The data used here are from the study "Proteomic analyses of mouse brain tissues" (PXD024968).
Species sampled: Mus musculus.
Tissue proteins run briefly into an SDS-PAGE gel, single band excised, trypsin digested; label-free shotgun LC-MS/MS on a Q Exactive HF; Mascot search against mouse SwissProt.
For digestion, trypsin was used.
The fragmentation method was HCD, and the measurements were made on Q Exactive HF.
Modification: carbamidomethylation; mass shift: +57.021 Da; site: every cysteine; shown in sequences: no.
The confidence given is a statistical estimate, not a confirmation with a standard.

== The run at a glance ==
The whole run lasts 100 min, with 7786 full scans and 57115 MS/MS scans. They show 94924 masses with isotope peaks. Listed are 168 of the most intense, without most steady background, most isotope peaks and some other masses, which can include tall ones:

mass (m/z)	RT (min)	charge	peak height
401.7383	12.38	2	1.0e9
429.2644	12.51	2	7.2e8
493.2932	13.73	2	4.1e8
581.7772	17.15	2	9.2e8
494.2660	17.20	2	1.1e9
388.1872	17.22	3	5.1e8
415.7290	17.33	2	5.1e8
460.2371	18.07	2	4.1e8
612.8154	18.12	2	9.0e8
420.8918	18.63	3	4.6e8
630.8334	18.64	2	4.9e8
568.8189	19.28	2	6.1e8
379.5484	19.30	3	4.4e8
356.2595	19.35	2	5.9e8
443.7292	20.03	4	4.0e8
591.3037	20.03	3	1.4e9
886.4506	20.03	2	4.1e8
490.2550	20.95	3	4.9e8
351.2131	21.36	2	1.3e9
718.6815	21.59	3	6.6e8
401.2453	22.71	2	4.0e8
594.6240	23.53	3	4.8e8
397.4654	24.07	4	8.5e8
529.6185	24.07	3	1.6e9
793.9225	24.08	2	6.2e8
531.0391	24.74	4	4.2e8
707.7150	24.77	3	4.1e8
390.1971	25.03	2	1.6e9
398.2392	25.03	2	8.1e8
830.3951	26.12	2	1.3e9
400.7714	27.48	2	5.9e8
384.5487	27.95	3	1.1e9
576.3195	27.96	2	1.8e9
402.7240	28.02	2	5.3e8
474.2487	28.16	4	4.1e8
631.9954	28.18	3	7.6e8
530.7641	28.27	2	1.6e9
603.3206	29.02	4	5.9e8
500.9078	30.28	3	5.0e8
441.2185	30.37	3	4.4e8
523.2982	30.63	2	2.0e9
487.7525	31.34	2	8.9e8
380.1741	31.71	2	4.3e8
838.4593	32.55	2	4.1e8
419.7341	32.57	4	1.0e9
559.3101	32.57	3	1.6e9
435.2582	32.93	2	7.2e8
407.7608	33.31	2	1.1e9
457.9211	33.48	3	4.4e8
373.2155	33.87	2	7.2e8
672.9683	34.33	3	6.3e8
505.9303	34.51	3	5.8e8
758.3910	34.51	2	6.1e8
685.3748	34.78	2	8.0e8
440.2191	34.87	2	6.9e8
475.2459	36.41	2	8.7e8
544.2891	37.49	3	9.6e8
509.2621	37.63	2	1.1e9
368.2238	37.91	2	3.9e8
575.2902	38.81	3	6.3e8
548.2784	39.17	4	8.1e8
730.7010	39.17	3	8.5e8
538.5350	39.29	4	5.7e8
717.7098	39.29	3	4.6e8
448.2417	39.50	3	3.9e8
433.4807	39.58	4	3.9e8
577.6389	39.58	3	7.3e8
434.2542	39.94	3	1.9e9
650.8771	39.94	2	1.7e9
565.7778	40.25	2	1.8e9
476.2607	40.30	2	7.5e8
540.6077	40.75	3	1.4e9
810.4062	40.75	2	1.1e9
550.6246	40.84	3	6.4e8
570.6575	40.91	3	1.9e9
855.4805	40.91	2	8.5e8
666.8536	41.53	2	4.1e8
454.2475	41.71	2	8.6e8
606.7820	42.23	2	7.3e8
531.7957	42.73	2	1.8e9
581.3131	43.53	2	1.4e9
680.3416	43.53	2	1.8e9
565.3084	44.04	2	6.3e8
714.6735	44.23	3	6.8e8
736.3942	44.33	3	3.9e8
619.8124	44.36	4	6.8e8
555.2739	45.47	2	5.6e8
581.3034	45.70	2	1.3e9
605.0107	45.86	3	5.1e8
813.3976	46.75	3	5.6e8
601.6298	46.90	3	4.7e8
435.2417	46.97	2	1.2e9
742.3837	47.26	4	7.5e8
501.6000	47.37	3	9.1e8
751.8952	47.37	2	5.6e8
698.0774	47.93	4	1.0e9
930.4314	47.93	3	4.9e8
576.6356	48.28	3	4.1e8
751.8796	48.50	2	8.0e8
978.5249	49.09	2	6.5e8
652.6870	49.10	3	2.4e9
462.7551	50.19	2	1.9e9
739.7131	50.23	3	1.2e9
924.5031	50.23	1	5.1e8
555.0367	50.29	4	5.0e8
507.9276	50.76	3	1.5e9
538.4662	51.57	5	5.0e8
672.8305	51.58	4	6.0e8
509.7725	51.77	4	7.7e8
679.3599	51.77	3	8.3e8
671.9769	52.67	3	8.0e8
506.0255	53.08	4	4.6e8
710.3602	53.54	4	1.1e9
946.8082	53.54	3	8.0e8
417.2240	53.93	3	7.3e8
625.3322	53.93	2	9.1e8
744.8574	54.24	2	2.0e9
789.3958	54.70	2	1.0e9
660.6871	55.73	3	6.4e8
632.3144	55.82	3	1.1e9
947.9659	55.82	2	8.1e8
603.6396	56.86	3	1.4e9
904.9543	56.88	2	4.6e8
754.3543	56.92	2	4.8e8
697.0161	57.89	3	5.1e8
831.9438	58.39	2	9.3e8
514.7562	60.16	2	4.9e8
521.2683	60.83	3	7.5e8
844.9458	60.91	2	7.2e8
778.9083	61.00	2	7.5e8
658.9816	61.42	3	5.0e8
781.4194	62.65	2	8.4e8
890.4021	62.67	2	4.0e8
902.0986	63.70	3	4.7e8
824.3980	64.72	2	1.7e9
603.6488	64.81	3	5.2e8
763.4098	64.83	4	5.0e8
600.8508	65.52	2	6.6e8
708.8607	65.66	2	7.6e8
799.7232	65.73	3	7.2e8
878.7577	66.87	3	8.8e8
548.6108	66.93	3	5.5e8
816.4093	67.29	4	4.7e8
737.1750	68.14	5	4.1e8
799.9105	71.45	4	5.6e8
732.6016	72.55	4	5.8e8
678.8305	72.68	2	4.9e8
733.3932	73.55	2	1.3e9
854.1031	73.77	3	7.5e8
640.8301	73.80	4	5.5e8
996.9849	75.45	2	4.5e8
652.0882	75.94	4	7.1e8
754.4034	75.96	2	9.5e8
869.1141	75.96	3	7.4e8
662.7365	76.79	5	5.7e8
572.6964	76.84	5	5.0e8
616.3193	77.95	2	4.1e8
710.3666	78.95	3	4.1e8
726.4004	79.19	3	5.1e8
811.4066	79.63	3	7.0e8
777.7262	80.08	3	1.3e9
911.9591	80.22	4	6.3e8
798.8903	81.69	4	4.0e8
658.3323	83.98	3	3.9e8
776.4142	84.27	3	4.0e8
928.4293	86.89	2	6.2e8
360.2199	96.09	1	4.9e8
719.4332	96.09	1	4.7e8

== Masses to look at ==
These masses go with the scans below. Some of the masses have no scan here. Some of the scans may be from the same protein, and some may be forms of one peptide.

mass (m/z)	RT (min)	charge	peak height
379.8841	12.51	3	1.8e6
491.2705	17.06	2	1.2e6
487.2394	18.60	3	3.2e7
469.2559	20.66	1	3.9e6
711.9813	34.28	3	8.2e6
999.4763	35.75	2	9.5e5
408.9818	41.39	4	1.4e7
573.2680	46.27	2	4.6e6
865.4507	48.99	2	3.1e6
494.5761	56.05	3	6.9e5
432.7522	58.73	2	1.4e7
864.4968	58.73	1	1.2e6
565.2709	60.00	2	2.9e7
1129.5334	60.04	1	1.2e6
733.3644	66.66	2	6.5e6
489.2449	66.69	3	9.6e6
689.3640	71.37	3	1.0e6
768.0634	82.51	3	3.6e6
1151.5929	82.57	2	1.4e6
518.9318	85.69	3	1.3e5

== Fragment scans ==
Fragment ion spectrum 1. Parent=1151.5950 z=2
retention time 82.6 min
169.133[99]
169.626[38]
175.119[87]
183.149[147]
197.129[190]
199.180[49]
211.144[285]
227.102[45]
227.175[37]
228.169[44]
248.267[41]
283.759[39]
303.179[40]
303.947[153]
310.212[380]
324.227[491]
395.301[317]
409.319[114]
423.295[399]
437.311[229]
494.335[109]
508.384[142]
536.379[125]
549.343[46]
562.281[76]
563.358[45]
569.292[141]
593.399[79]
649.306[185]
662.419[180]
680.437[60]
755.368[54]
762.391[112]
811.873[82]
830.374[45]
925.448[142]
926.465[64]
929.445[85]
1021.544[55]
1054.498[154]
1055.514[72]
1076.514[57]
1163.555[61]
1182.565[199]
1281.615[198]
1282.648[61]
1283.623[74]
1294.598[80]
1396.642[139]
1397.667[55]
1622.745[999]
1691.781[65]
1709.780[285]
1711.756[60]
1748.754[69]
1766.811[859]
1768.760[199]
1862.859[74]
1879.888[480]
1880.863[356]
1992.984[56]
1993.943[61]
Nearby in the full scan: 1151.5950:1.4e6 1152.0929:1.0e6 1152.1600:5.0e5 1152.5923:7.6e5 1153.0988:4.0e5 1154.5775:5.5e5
ID: VPLILGSPEDVQEYLSCVQR
Confidence in the match: 0.99
Other possibilities: -
From: Fructose-1,6-bisphosphatase isozyme 2 (Fbp2, P70695)
Assigned peaks: 175.119 y1, 303.179 y2, 562.281 y4, 649.306 y5, 762.391 y6, 925.448 y7, 1054.498 y8, 1182.565 y9, 1281.615 y10, 1396.642 y11, 1622.745 y13, 811.873 y13(2+), 1709.780 y14, 1766.811 y15, 1879.888 y16, 1992.984 y17, 197.129 b2, 310.212 b3, 423.295 b4, 536.379 b5, 593.399 b6, 680.437 b7, 1021.544 b10, 1691.781 y14-H2O, 1862.859 y16-NH3, 662.419 b7-H2O, 169.133 a2, 395.301 a4, 508.384 a5, 183.149 int. PL-CO, 199.180 int. LI-CO, 211.144 int. PL, 227.102 int. PE, 227.175 int. LI, 324.227 int. PLI, 437.311 int. PLIL, 494.335 int. PLILG

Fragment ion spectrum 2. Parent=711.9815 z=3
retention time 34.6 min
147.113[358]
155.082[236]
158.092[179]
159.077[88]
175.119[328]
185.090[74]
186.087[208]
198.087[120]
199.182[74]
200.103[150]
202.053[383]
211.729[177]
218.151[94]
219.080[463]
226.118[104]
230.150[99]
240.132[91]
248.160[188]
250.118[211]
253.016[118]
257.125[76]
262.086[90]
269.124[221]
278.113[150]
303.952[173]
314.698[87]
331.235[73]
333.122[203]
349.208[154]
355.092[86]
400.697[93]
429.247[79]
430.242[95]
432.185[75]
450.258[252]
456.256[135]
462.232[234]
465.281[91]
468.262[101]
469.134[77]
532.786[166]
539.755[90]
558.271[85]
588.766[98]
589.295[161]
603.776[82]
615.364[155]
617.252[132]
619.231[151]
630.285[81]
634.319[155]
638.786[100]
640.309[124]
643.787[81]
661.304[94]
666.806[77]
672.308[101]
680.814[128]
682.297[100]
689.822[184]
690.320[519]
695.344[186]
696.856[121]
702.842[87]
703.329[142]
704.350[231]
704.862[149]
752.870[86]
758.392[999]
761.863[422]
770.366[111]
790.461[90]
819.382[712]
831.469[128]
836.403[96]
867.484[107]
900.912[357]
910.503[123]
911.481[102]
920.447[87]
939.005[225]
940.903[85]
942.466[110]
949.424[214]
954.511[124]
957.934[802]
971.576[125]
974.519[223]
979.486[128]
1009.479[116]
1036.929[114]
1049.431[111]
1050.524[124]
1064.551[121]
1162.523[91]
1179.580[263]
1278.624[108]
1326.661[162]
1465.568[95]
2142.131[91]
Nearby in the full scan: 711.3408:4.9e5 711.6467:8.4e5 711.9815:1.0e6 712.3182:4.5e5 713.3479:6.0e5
ID: no confident match

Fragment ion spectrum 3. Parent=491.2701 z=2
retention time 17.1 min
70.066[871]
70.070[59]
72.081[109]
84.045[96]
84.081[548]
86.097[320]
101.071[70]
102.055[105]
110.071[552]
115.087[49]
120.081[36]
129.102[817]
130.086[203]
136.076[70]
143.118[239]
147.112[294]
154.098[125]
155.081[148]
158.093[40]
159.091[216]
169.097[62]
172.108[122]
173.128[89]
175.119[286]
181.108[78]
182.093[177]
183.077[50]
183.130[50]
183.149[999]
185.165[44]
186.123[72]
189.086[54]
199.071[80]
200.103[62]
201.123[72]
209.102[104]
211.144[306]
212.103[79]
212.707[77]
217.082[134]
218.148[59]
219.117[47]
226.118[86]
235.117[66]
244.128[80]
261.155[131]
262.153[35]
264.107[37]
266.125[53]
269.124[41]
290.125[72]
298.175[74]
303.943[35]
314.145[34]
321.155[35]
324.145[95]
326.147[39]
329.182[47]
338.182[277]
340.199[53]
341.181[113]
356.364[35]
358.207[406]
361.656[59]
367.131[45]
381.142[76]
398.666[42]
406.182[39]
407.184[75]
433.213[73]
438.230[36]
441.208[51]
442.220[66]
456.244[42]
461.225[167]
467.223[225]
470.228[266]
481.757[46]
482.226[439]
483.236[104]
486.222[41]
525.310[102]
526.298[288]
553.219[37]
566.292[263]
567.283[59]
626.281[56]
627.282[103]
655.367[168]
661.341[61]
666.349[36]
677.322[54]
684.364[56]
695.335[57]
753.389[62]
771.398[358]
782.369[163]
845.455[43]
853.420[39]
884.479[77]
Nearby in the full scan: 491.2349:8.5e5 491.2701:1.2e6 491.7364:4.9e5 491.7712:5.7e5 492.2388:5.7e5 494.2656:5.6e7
ID: PLSGTPAPNK
Confidence in the match: 0.99
Other possibilities: -
From: Myozenin-1 (Myoz1, Q9JK37)
Assigned peaks: 147.112 y1, 261.155 y2, 358.207 y3, 526.298 y5, 684.364 y7, 771.398 y8, 884.479 y9, 211.144 b2, 298.175 b3, 456.244 b5, 129.102 y1-H2O, 130.086 y1-NH3, 244.128 y2-NH3, 340.199 y3-H2O, 341.181 y3-NH3, 666.349 y7-H2O, 753.389 y8-H2O, 438.230 b5-H2O, 183.149 a2, 70.066 immonium P, 84.081 immonium K-NH3, 86.097 immonium L/I
Looks chimeric with: QASEVEYR (2+), giving 175.119 y1, 200.103 b2, 338.182 y2, 467.223 y3, 566.292 y4, 695.335 y5, 782.369 y6

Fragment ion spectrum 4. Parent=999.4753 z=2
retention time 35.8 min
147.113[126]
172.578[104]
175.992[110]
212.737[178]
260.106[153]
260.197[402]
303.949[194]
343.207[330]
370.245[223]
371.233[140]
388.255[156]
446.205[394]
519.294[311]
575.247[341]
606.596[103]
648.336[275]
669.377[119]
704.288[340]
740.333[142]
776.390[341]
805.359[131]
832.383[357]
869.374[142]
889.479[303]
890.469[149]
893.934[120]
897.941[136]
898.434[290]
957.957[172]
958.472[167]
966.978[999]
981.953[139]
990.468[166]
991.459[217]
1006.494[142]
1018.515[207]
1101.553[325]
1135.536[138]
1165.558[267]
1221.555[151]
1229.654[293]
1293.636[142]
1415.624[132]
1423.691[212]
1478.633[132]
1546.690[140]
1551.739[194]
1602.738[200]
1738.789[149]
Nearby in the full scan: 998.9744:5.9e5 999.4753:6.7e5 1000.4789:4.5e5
ID: AMKDEEKM[+15.9949]ELQEMQLK with an M+1 precursor
Confidence in the match: 0.90
Other possibilities: -
From: Tropomyosin beta chain (Tpm2, P58774)
Assigned peaks: 147.113 y1, 260.197 y2, 388.255 y3, 519.294 y4, 648.336 y5, 776.390 y6, 889.479 y7, 1018.515 y8, 1165.558 y9, 1293.636 y10, 1551.739 y12, 897.941 y14(2+), 446.205 b4, 575.247 b5, 704.288 b6, 832.383 b7, 1221.555 b10, 1478.633 b12, 805.359 b13(2+), 869.374 b14(2+), 370.245 y3-H2O, 371.233 y3-NH3, 1101.553 y9-CH4SO, 1229.654 y10-CH4SO, 990.468 precursor-NH3(2+), 260.106 int. MQ

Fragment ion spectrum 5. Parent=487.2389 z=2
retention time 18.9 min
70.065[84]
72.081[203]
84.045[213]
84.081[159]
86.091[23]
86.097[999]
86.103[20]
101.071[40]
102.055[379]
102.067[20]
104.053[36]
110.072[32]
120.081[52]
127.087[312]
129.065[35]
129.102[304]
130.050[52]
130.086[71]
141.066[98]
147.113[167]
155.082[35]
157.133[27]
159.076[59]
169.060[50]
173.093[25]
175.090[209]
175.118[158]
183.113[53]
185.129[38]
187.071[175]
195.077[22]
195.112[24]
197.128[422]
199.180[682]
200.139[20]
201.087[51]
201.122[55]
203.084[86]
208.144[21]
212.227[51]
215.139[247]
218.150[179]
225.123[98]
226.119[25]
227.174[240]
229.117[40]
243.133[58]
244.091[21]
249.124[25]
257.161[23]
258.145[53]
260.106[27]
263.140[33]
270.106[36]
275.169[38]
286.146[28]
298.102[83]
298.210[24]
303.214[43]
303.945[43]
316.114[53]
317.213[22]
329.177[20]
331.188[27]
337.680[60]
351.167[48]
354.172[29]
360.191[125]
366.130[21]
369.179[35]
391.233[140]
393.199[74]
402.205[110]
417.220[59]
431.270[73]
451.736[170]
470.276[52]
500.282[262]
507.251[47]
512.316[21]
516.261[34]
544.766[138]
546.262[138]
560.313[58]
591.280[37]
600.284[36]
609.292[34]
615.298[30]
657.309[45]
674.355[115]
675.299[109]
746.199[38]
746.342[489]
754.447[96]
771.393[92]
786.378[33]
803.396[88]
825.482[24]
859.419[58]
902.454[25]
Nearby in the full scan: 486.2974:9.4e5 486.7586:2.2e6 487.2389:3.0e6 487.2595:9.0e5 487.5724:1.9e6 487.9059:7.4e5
ID: AMGVDPQQK
Confidence in the match: 0.90
Other possibilities: -
From: Myozenin-1 (Myoz1, Q9JK37)
Assigned peaks: 147.113 y1, 275.169 y2, 500.282 y4, 615.298 y5, 771.393 y7, 902.454 y8, 203.084 b2, 260.106 b3, 129.102 y1-H2O, 130.086 y1-NH3, 257.161 y2-H2O, 258.145 y2-NH3, 175.090 a2, 70.065 immonium P, 72.081 immonium V, 84.045 immonium Q-NH3, 84.081 immonium K-NH3, 101.071 immonium Q, 104.053 immonium M
Looks chimeric with: ELEGEVENEQKR (3+), giving 175.118 y1, 243.133 b2, 303.214 y2, 431.270 y3, 560.313 y4, 657.309 b6, 674.355 y5, 803.396 y6

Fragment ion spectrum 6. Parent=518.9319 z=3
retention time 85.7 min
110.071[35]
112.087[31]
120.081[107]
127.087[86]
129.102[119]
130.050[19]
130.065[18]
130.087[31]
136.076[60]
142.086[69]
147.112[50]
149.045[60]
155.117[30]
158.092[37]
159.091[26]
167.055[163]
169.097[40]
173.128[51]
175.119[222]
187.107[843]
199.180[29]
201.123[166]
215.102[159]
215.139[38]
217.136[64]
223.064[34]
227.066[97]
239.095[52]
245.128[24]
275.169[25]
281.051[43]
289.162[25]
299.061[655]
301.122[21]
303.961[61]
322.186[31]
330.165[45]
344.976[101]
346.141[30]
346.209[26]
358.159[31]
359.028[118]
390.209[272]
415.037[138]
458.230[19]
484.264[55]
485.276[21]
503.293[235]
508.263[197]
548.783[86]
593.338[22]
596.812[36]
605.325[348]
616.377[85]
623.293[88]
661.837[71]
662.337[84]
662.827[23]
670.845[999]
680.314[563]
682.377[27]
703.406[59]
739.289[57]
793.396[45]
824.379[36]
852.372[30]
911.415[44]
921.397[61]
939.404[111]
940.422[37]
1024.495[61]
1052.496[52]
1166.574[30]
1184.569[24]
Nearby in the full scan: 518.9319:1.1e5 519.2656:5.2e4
ID: DVMLEELSLLTNR and a sodium ion in place of a proton (+21.982 Da), position not fixed by the fragments
Confidence in the match: 0.90
Other possibilities: -
From: Myozenin-1 (Myoz1, Q9JK37)
Assigned peaks: 175.119 y1, 289.162 y2, 390.209 y3, 503.293 y4, 616.377 y5, 703.406 y6, 484.264 y8(2+), 548.783 y9(2+), 605.325 y10(2+), 670.845 y11(2+), 215.102 b2, 346.141 b3, 739.289 b6, 852.372 b7, 939.404 b8, 1052.496 b9, 158.092 y1-NH3, 485.276 y4-H2O, 596.812 y10-NH3(2+), 661.837 y11-H2O(2+), 662.337 y11-NH3(2+), 921.397 b8-H2O, 187.107 a2, 824.379 a7, 911.415 a8, 1024.495 a9, 173.128 int. LS-CO, 201.123 int. LS, 215.139 int. LT, 112.087 immonium R-NH3

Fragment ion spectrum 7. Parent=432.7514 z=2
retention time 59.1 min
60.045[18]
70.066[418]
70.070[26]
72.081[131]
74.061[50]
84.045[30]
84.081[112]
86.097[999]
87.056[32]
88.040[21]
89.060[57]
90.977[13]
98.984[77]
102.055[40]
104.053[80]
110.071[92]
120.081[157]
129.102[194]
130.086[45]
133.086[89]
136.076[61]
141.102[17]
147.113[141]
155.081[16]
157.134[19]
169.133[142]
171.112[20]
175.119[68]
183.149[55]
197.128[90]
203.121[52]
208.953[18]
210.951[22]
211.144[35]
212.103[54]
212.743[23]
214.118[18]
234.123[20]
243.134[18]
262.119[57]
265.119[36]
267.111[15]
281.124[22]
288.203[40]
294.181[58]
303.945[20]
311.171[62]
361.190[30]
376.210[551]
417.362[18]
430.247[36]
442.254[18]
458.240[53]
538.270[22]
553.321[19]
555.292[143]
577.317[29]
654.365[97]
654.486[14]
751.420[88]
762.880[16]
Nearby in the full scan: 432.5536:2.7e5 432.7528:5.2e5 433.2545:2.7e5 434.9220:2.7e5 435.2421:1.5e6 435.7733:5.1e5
ID: LPVNFFK
Confidence in the match: 0.98
Other possibilities: -
From: C->U-editing enzyme APOBEC-2 (Apobec2, Q9WV35)
Assigned peaks: 147.113 y1, 294.181 y2, 555.292 y4, 654.365 y5, 751.420 y6, 376.210 y6(2+), 211.144 b2, 129.102 y1-H2O, 130.086 y1-NH3, 538.270 y4-NH3, 183.149 a2, 169.133 int. PV-CO, 197.128 int. PV, 214.118 int. VN, 234.123 int. NF-CO, 262.119 int. NF, 311.171 int. PVN, 361.190 int. VNF, 458.240 int. PVNF, 70.066 immonium P, 72.081 immonium V, 84.081 immonium K-NH3, 86.097 immonium L/I, 87.056 immonium N, 120.081 immonium F

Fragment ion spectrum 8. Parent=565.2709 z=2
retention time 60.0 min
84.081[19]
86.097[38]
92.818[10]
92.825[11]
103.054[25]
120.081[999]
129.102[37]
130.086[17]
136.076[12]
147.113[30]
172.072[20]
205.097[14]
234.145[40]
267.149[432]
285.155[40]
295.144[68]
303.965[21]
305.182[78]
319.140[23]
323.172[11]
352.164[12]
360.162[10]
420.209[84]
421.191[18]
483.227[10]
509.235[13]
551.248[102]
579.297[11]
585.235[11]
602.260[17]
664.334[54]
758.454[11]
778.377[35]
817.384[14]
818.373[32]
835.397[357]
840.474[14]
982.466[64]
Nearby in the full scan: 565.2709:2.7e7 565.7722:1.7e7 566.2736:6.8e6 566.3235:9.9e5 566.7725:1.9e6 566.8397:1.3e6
ID: FFGNLMDASK
Confidence in the match: 0.99
Other possibilities: -
From: Phosphoglucomutase-1 (Pgm1, Q9D0F9)
Assigned peaks: 147.113 y1, 234.145 y2, 305.182 y3, 420.209 y4, 551.248 y5, 664.334 y6, 778.377 y7, 835.397 y8, 982.466 y9, 295.144 b2, 352.164 b3, 579.297 b5, 129.102 y1-H2O, 130.086 y1-NH3, 817.384 y8-H2O, 818.373 y8-NH3, 483.227 y9-NH3(2+), 267.149 a2, 172.072 int. GN, 205.097 int. FG, 285.155 int. GNL, 319.140 int. FGN, 84.081 immonium K-NH3, 86.097 immonium L/I, 120.081 immonium F

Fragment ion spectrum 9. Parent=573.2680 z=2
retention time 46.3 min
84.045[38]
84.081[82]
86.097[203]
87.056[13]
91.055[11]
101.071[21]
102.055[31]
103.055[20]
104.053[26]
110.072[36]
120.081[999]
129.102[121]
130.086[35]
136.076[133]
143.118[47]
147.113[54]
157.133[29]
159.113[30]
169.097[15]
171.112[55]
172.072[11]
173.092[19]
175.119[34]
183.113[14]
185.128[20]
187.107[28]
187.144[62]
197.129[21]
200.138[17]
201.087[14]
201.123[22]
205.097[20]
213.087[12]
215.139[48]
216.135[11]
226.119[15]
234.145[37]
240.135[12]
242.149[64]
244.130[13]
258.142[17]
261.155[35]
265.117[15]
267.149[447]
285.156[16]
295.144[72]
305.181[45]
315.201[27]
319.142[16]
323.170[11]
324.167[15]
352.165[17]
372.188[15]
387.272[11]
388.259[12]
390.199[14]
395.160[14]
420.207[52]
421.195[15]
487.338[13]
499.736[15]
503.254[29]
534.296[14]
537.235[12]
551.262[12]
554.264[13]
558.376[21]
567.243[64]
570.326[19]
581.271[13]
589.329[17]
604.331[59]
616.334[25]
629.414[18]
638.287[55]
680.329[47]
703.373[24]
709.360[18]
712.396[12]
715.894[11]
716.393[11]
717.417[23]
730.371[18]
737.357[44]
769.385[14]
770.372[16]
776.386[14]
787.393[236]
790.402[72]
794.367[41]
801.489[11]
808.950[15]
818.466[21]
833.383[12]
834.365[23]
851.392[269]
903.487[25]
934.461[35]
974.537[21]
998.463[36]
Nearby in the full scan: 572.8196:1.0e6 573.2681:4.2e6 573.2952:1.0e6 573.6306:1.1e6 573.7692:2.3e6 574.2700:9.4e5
Compared with scan 8, the neutral mass is about 15.99 Da heavier. The peaks in common include scan 8's b2, b3, y1, y2, y3 and y4. Moved by the same mass: that scan's y5 to 567.243, y6 to 680.329, y7 to 794.367, y8 to 851.392, y9 to 998.463.
ID: FFGNLM[+15.9949]DASK
Confidence in the match: 0.99
Other possibilities: -
From: Phosphoglucomutase-1 (Pgm1, Q9D0F9)
Assigned peaks: 147.113 y1, 234.145 y2, 305.181 y3, 420.207 y4, 567.243 y5, 680.329 y6, 794.367 y7, 851.392 y8, 998.463 y9, 499.736 y9(2+), 295.144 b2, 352.165 b3, 129.102 y1-H2O, 130.086 y1-NH3, 216.135 y2-H2O, 730.371 y7-CH4SO, 787.393 y8-CH4SO, 833.383 y8-H2O, 834.365 y8-NH3, 934.461 y9-CH4SO, 267.149 a2, 324.167 a3, 172.072 int. GN, 205.097 int. FG, 285.156 int. GNL, 319.142 int. FGN, 84.081 immonium K-NH3, 86.097 immonium L/I, 87.056 immonium N, 104.053 immonium M, 120.081 immonium F
Looks chimeric with: SVHADAGVYTITLENK (3+), giving 187.107 b2, 261.155 y2, 390.199 y3, 581.271 b6, 604.331 y5, 638.287 b7, 717.417 y6, 737.357 b8, 818.466 y7

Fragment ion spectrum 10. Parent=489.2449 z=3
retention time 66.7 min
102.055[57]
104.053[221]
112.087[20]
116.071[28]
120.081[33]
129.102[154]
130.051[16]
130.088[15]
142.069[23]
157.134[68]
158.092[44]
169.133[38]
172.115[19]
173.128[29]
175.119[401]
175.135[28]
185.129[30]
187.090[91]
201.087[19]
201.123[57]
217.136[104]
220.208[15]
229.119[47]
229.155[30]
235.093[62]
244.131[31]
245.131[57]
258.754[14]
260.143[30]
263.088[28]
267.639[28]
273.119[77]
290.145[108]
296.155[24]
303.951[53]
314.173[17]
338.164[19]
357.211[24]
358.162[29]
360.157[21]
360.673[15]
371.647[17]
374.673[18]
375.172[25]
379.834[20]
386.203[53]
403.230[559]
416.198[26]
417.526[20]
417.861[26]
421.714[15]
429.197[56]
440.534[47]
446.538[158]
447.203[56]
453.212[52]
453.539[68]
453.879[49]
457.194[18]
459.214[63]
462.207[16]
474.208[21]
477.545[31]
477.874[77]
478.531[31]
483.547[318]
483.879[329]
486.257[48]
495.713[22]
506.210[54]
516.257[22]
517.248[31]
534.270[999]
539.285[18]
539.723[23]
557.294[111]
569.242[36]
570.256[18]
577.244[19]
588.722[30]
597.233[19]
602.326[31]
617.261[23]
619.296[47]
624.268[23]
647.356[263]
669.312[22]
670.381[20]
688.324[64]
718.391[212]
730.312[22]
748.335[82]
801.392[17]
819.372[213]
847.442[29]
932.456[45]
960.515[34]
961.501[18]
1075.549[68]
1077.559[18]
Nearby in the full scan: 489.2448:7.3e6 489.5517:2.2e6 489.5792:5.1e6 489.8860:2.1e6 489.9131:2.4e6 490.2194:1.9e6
ID: MMKDLEALMLDR
Confidence in the match: 0.99
Other possibilities: -
From: Phosphoglucomutase-1 (Pgm1, Q9D0F9)
Assigned peaks: 175.119 y1, 290.145 y2, 403.230 y3, 534.270 y4, 267.639 y4(2+), 647.356 y5, 718.391 y6, 847.442 y7, 960.515 y8, 1075.549 y9, 602.326 y10(2+), 263.088 b2, 506.210 b4, 619.296 b5, 748.335 b6, 374.673 b6(2+), 819.372 b7, 932.456 b8, 158.092 y1-NH3, 273.119 y2-NH3, 386.203 y3-NH3, 516.257 y4-H2O, 517.248 y4-NH3, 187.090 b3-H2O(2+), 235.093 a2, 157.134 int. AL-CO, 185.129 int. AL, 201.087 int. EA, 201.123 int. DL-CO, 217.136 int. LM-CO, 229.119 int. DL, 244.131 int. KD, 245.131 int. LM, 260.143 int. MK, 314.173 int. LEA, 357.211 int. KDL, 358.162 int. DLE, 360.157 int. MLD, 375.172 int. MKD, 429.197 int. DLEA, 486.257 int. KDLE, 102.055 immonium E, 104.053 immonium M, 112.087 immonium R-NH3

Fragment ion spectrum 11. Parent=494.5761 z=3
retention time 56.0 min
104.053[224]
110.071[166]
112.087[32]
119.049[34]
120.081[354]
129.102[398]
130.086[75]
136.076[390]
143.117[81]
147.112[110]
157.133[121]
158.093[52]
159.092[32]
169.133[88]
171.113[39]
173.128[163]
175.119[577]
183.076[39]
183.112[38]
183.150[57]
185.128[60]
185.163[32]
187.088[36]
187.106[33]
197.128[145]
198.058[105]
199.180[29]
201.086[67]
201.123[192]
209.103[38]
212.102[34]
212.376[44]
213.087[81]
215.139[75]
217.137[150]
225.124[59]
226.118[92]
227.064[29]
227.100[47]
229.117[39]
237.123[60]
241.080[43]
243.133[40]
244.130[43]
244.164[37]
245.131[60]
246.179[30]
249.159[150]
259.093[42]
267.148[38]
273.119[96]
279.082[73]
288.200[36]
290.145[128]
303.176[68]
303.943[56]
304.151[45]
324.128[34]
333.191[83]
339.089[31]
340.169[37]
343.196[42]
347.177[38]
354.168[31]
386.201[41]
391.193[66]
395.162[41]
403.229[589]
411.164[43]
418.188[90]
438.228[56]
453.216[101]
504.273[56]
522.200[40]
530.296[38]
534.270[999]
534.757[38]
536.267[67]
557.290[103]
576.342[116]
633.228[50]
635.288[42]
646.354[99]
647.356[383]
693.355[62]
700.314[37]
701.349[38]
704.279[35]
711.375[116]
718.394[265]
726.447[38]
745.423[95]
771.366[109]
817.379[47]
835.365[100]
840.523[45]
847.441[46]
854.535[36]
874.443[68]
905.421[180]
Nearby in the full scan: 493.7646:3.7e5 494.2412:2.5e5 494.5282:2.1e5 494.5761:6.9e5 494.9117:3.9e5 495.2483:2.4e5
Relative to scan 10, the neutral mass is about 15.99 Da heavier. Recurring here: scan 10's y1, y2, y3, y4, y5, y6 and y7. Moved by the same mass: scan 10's b2 to 279.082, b4 to 522.200, b5 to 635.288, b7 to 835.365.
ID: MM[+15.9949]KDLEALMLDR
Confidence in the match: 0.55
Other possibilities: M[+15.9949]MKDLEALMLDR, 0.45
From: Phosphoglucomutase-1 (Pgm1, Q9D0F9)
Assigned peaks under the best match: 175.119 y1, 290.145 y2, 403.229 y3, 534.270 y4, 647.356 y5, 718.394 y6, 847.441 y7, 279.082 b2, 522.200 b4, 635.288 b5, 835.365 b7, 418.188 b7(2+), 158.093 y1-NH3, 273.119 y2-NH3, 386.201 y3-NH3, 771.366 b7-CH4SO, 104.053 immonium M, 112.087 immonium R-NH3

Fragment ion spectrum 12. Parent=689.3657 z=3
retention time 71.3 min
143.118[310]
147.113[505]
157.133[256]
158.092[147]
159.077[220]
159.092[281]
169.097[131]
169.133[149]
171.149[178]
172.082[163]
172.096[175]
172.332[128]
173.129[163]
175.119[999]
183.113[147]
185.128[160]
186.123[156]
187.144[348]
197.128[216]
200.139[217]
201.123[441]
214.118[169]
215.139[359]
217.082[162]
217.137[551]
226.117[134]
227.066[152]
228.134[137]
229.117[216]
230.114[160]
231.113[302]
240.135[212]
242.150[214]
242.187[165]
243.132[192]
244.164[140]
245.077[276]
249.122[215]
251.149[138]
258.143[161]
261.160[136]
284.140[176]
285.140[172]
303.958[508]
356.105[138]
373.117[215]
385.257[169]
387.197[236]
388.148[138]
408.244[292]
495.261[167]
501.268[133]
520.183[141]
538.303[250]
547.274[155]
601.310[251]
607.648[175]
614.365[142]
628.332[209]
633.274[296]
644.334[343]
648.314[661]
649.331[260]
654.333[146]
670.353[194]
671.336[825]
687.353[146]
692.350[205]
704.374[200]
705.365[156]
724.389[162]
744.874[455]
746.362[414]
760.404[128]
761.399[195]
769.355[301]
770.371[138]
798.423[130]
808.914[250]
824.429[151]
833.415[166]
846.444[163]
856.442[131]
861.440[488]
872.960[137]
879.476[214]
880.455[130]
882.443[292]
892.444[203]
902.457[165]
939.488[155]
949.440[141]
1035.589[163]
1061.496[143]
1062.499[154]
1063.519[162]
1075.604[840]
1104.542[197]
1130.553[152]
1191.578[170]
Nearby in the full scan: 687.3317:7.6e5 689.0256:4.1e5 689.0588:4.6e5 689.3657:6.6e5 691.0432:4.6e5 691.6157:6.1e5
ID: AGLANLYGISGSVNVTGDEVK with an M+2 precursor
Confidence in the match: 0.65
Other possibilities: other, 0.35
From: Fructose-1,6-bisphosphatase isozyme 2 (Fbp2, P70695), if the peptide is right
Assigned peaks: 147.113 y1, 547.274 y5, 648.314 y6, 861.440 y8, 1104.542 y11, 1191.578 y12, 242.150 b3, 760.404 b8, 644.334 y13-NH3(2+), 856.442 b9-NH3

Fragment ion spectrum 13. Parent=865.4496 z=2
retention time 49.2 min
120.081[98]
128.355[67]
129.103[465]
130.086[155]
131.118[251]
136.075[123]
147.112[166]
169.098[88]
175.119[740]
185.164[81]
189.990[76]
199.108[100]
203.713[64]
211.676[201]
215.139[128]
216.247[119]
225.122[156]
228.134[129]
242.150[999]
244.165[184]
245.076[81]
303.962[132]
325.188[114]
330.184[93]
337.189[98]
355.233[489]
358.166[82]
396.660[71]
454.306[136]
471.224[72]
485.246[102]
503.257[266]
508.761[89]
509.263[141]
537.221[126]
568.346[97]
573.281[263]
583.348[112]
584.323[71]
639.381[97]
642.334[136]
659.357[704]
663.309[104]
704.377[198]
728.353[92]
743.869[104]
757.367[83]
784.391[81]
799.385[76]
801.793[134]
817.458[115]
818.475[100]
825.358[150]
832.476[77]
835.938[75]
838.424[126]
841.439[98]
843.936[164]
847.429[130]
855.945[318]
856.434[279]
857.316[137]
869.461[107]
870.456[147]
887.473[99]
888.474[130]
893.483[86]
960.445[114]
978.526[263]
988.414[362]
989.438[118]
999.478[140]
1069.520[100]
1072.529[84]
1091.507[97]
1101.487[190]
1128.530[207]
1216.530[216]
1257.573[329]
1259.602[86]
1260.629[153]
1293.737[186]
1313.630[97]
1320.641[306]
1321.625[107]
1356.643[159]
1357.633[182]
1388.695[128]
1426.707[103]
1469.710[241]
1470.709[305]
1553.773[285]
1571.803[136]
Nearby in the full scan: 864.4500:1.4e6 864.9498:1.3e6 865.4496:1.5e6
ID: none found
A peptide near this m/z would explain some peaks: IQLVEEELDRAQER (2+), giving 175.119 y1, 242.150 b2, 355.233 b3, 503.257 y4, 583.348 b5, 659.357 y5, 887.473 y7, 1553.773 b13

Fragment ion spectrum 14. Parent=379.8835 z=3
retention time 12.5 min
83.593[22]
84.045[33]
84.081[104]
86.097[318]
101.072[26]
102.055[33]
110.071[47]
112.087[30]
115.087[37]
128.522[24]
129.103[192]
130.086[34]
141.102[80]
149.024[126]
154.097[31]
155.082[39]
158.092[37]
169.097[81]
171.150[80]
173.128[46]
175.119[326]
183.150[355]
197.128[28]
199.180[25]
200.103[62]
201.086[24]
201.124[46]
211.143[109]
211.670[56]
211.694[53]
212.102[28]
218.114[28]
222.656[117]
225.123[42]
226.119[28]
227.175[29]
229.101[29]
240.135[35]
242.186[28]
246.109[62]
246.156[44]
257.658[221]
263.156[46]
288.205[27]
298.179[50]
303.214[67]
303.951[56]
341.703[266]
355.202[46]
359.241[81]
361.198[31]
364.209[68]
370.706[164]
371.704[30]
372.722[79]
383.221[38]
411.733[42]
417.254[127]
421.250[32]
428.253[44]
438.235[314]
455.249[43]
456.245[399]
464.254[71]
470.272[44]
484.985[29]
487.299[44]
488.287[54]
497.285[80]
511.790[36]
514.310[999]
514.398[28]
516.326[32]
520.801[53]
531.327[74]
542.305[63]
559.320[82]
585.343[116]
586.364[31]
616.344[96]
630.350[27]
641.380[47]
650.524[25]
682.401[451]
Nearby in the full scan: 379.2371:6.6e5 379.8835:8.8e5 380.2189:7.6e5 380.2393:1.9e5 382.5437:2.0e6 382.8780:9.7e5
Against scan 3, this peptide measures about 156.10 Da heavier. The peaks in common include that scan's b2, b3 and b5. Moved by the same mass: that scan's y1 to 303.214 (y2 here), y2 to 417.254 (y3 here), y3 to 514.310 (y4 here), y5 to 682.401 (y6 here).
ID: PLSGTPAPNKR
Confidence in the match: 0.99
Other possibilities: -
From: Myozenin-1 (Myoz1, Q9JK37)
Assigned peaks: 175.119 y1, 303.214 y2, 417.254 y3, 514.310 y4, 257.658 y4(2+), 585.343 y5, 682.401 y6, 341.703 y6(2+), 464.254 y9(2+), 520.801 y10(2+), 211.143 b2, 298.179 b3, 355.202 b4, 456.245 b5, 158.092 y1-NH3, 497.285 y4-NH3, 383.221 y7-H2O(2+), 411.733 y8-H2O(2+), 455.249 y9-H2O(2+), 511.790 y10-H2O(2+), 438.235 b5-H2O, 183.150 a2, 428.253 a5, 141.102 int. PA-CO, 169.097 int. PA, 173.128 int. LS-CO, 201.124 int. LS, 212.102 int. PN, 246.109 int. SGT, 84.081 immonium K-NH3, 86.097 immonium L/I, 112.087 immonium R-NH3

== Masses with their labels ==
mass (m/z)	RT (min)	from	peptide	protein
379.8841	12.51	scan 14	PLSGTPAPNKR	Myoz1
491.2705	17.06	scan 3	PLSGTPAPNK	Myoz1
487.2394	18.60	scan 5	AMGVDPQQK	Myoz1
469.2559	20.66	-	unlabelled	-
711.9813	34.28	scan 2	unlabelled	-
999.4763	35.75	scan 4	AMKDEEKM[+15.9949]ELQEMQLK with an M+1 precursor	Tpm2
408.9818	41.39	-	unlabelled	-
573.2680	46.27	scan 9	FFGNLM[+15.9949]DASK	Pgm1
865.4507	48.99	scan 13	unlabelled	-
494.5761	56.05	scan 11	MM[+15.9949]KDLEALMLDR (site uncertain)	Pgm1
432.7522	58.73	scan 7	LPVNFFK	Apobec2
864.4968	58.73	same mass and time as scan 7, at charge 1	LPVNFFK	Apobec2
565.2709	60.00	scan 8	FFGNLMDASK	Pgm1
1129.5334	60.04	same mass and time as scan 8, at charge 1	FFGNLMDASK	Pgm1
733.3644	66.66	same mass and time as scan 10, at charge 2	MMKDLEALMLDR	Pgm1
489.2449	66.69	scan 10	MMKDLEALMLDR	Pgm1
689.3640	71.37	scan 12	AGLANLYGISGSVNVTGDEVK with an M+2 precursor (uncertain)	Fbp2, if the peptide is right
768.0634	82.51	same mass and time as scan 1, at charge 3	VPLILGSPEDVQEYLSCVQR	Fbp2
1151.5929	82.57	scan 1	VPLILGSPEDVQEYLSCVQR	Fbp2
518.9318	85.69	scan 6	DVMLEELSLLTNR with a sodium ion in place of a proton (+21.982 Da) (unlocalised)	Myoz1

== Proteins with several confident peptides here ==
- Scans 3, 5, 6 and 14: 4 peptides of Myozenin-1 (Myoz1, Q9JK37). These scans cover residues 2-12, 43-55 and 188-196 of its 296 residues.
- Scans 8, 9, 10 and 11: 2 peptides of Phosphoglucomutase-1 (Pgm1, Q9D0F9). These scans cover residues 361-370 and 441-452 of its 562 residues.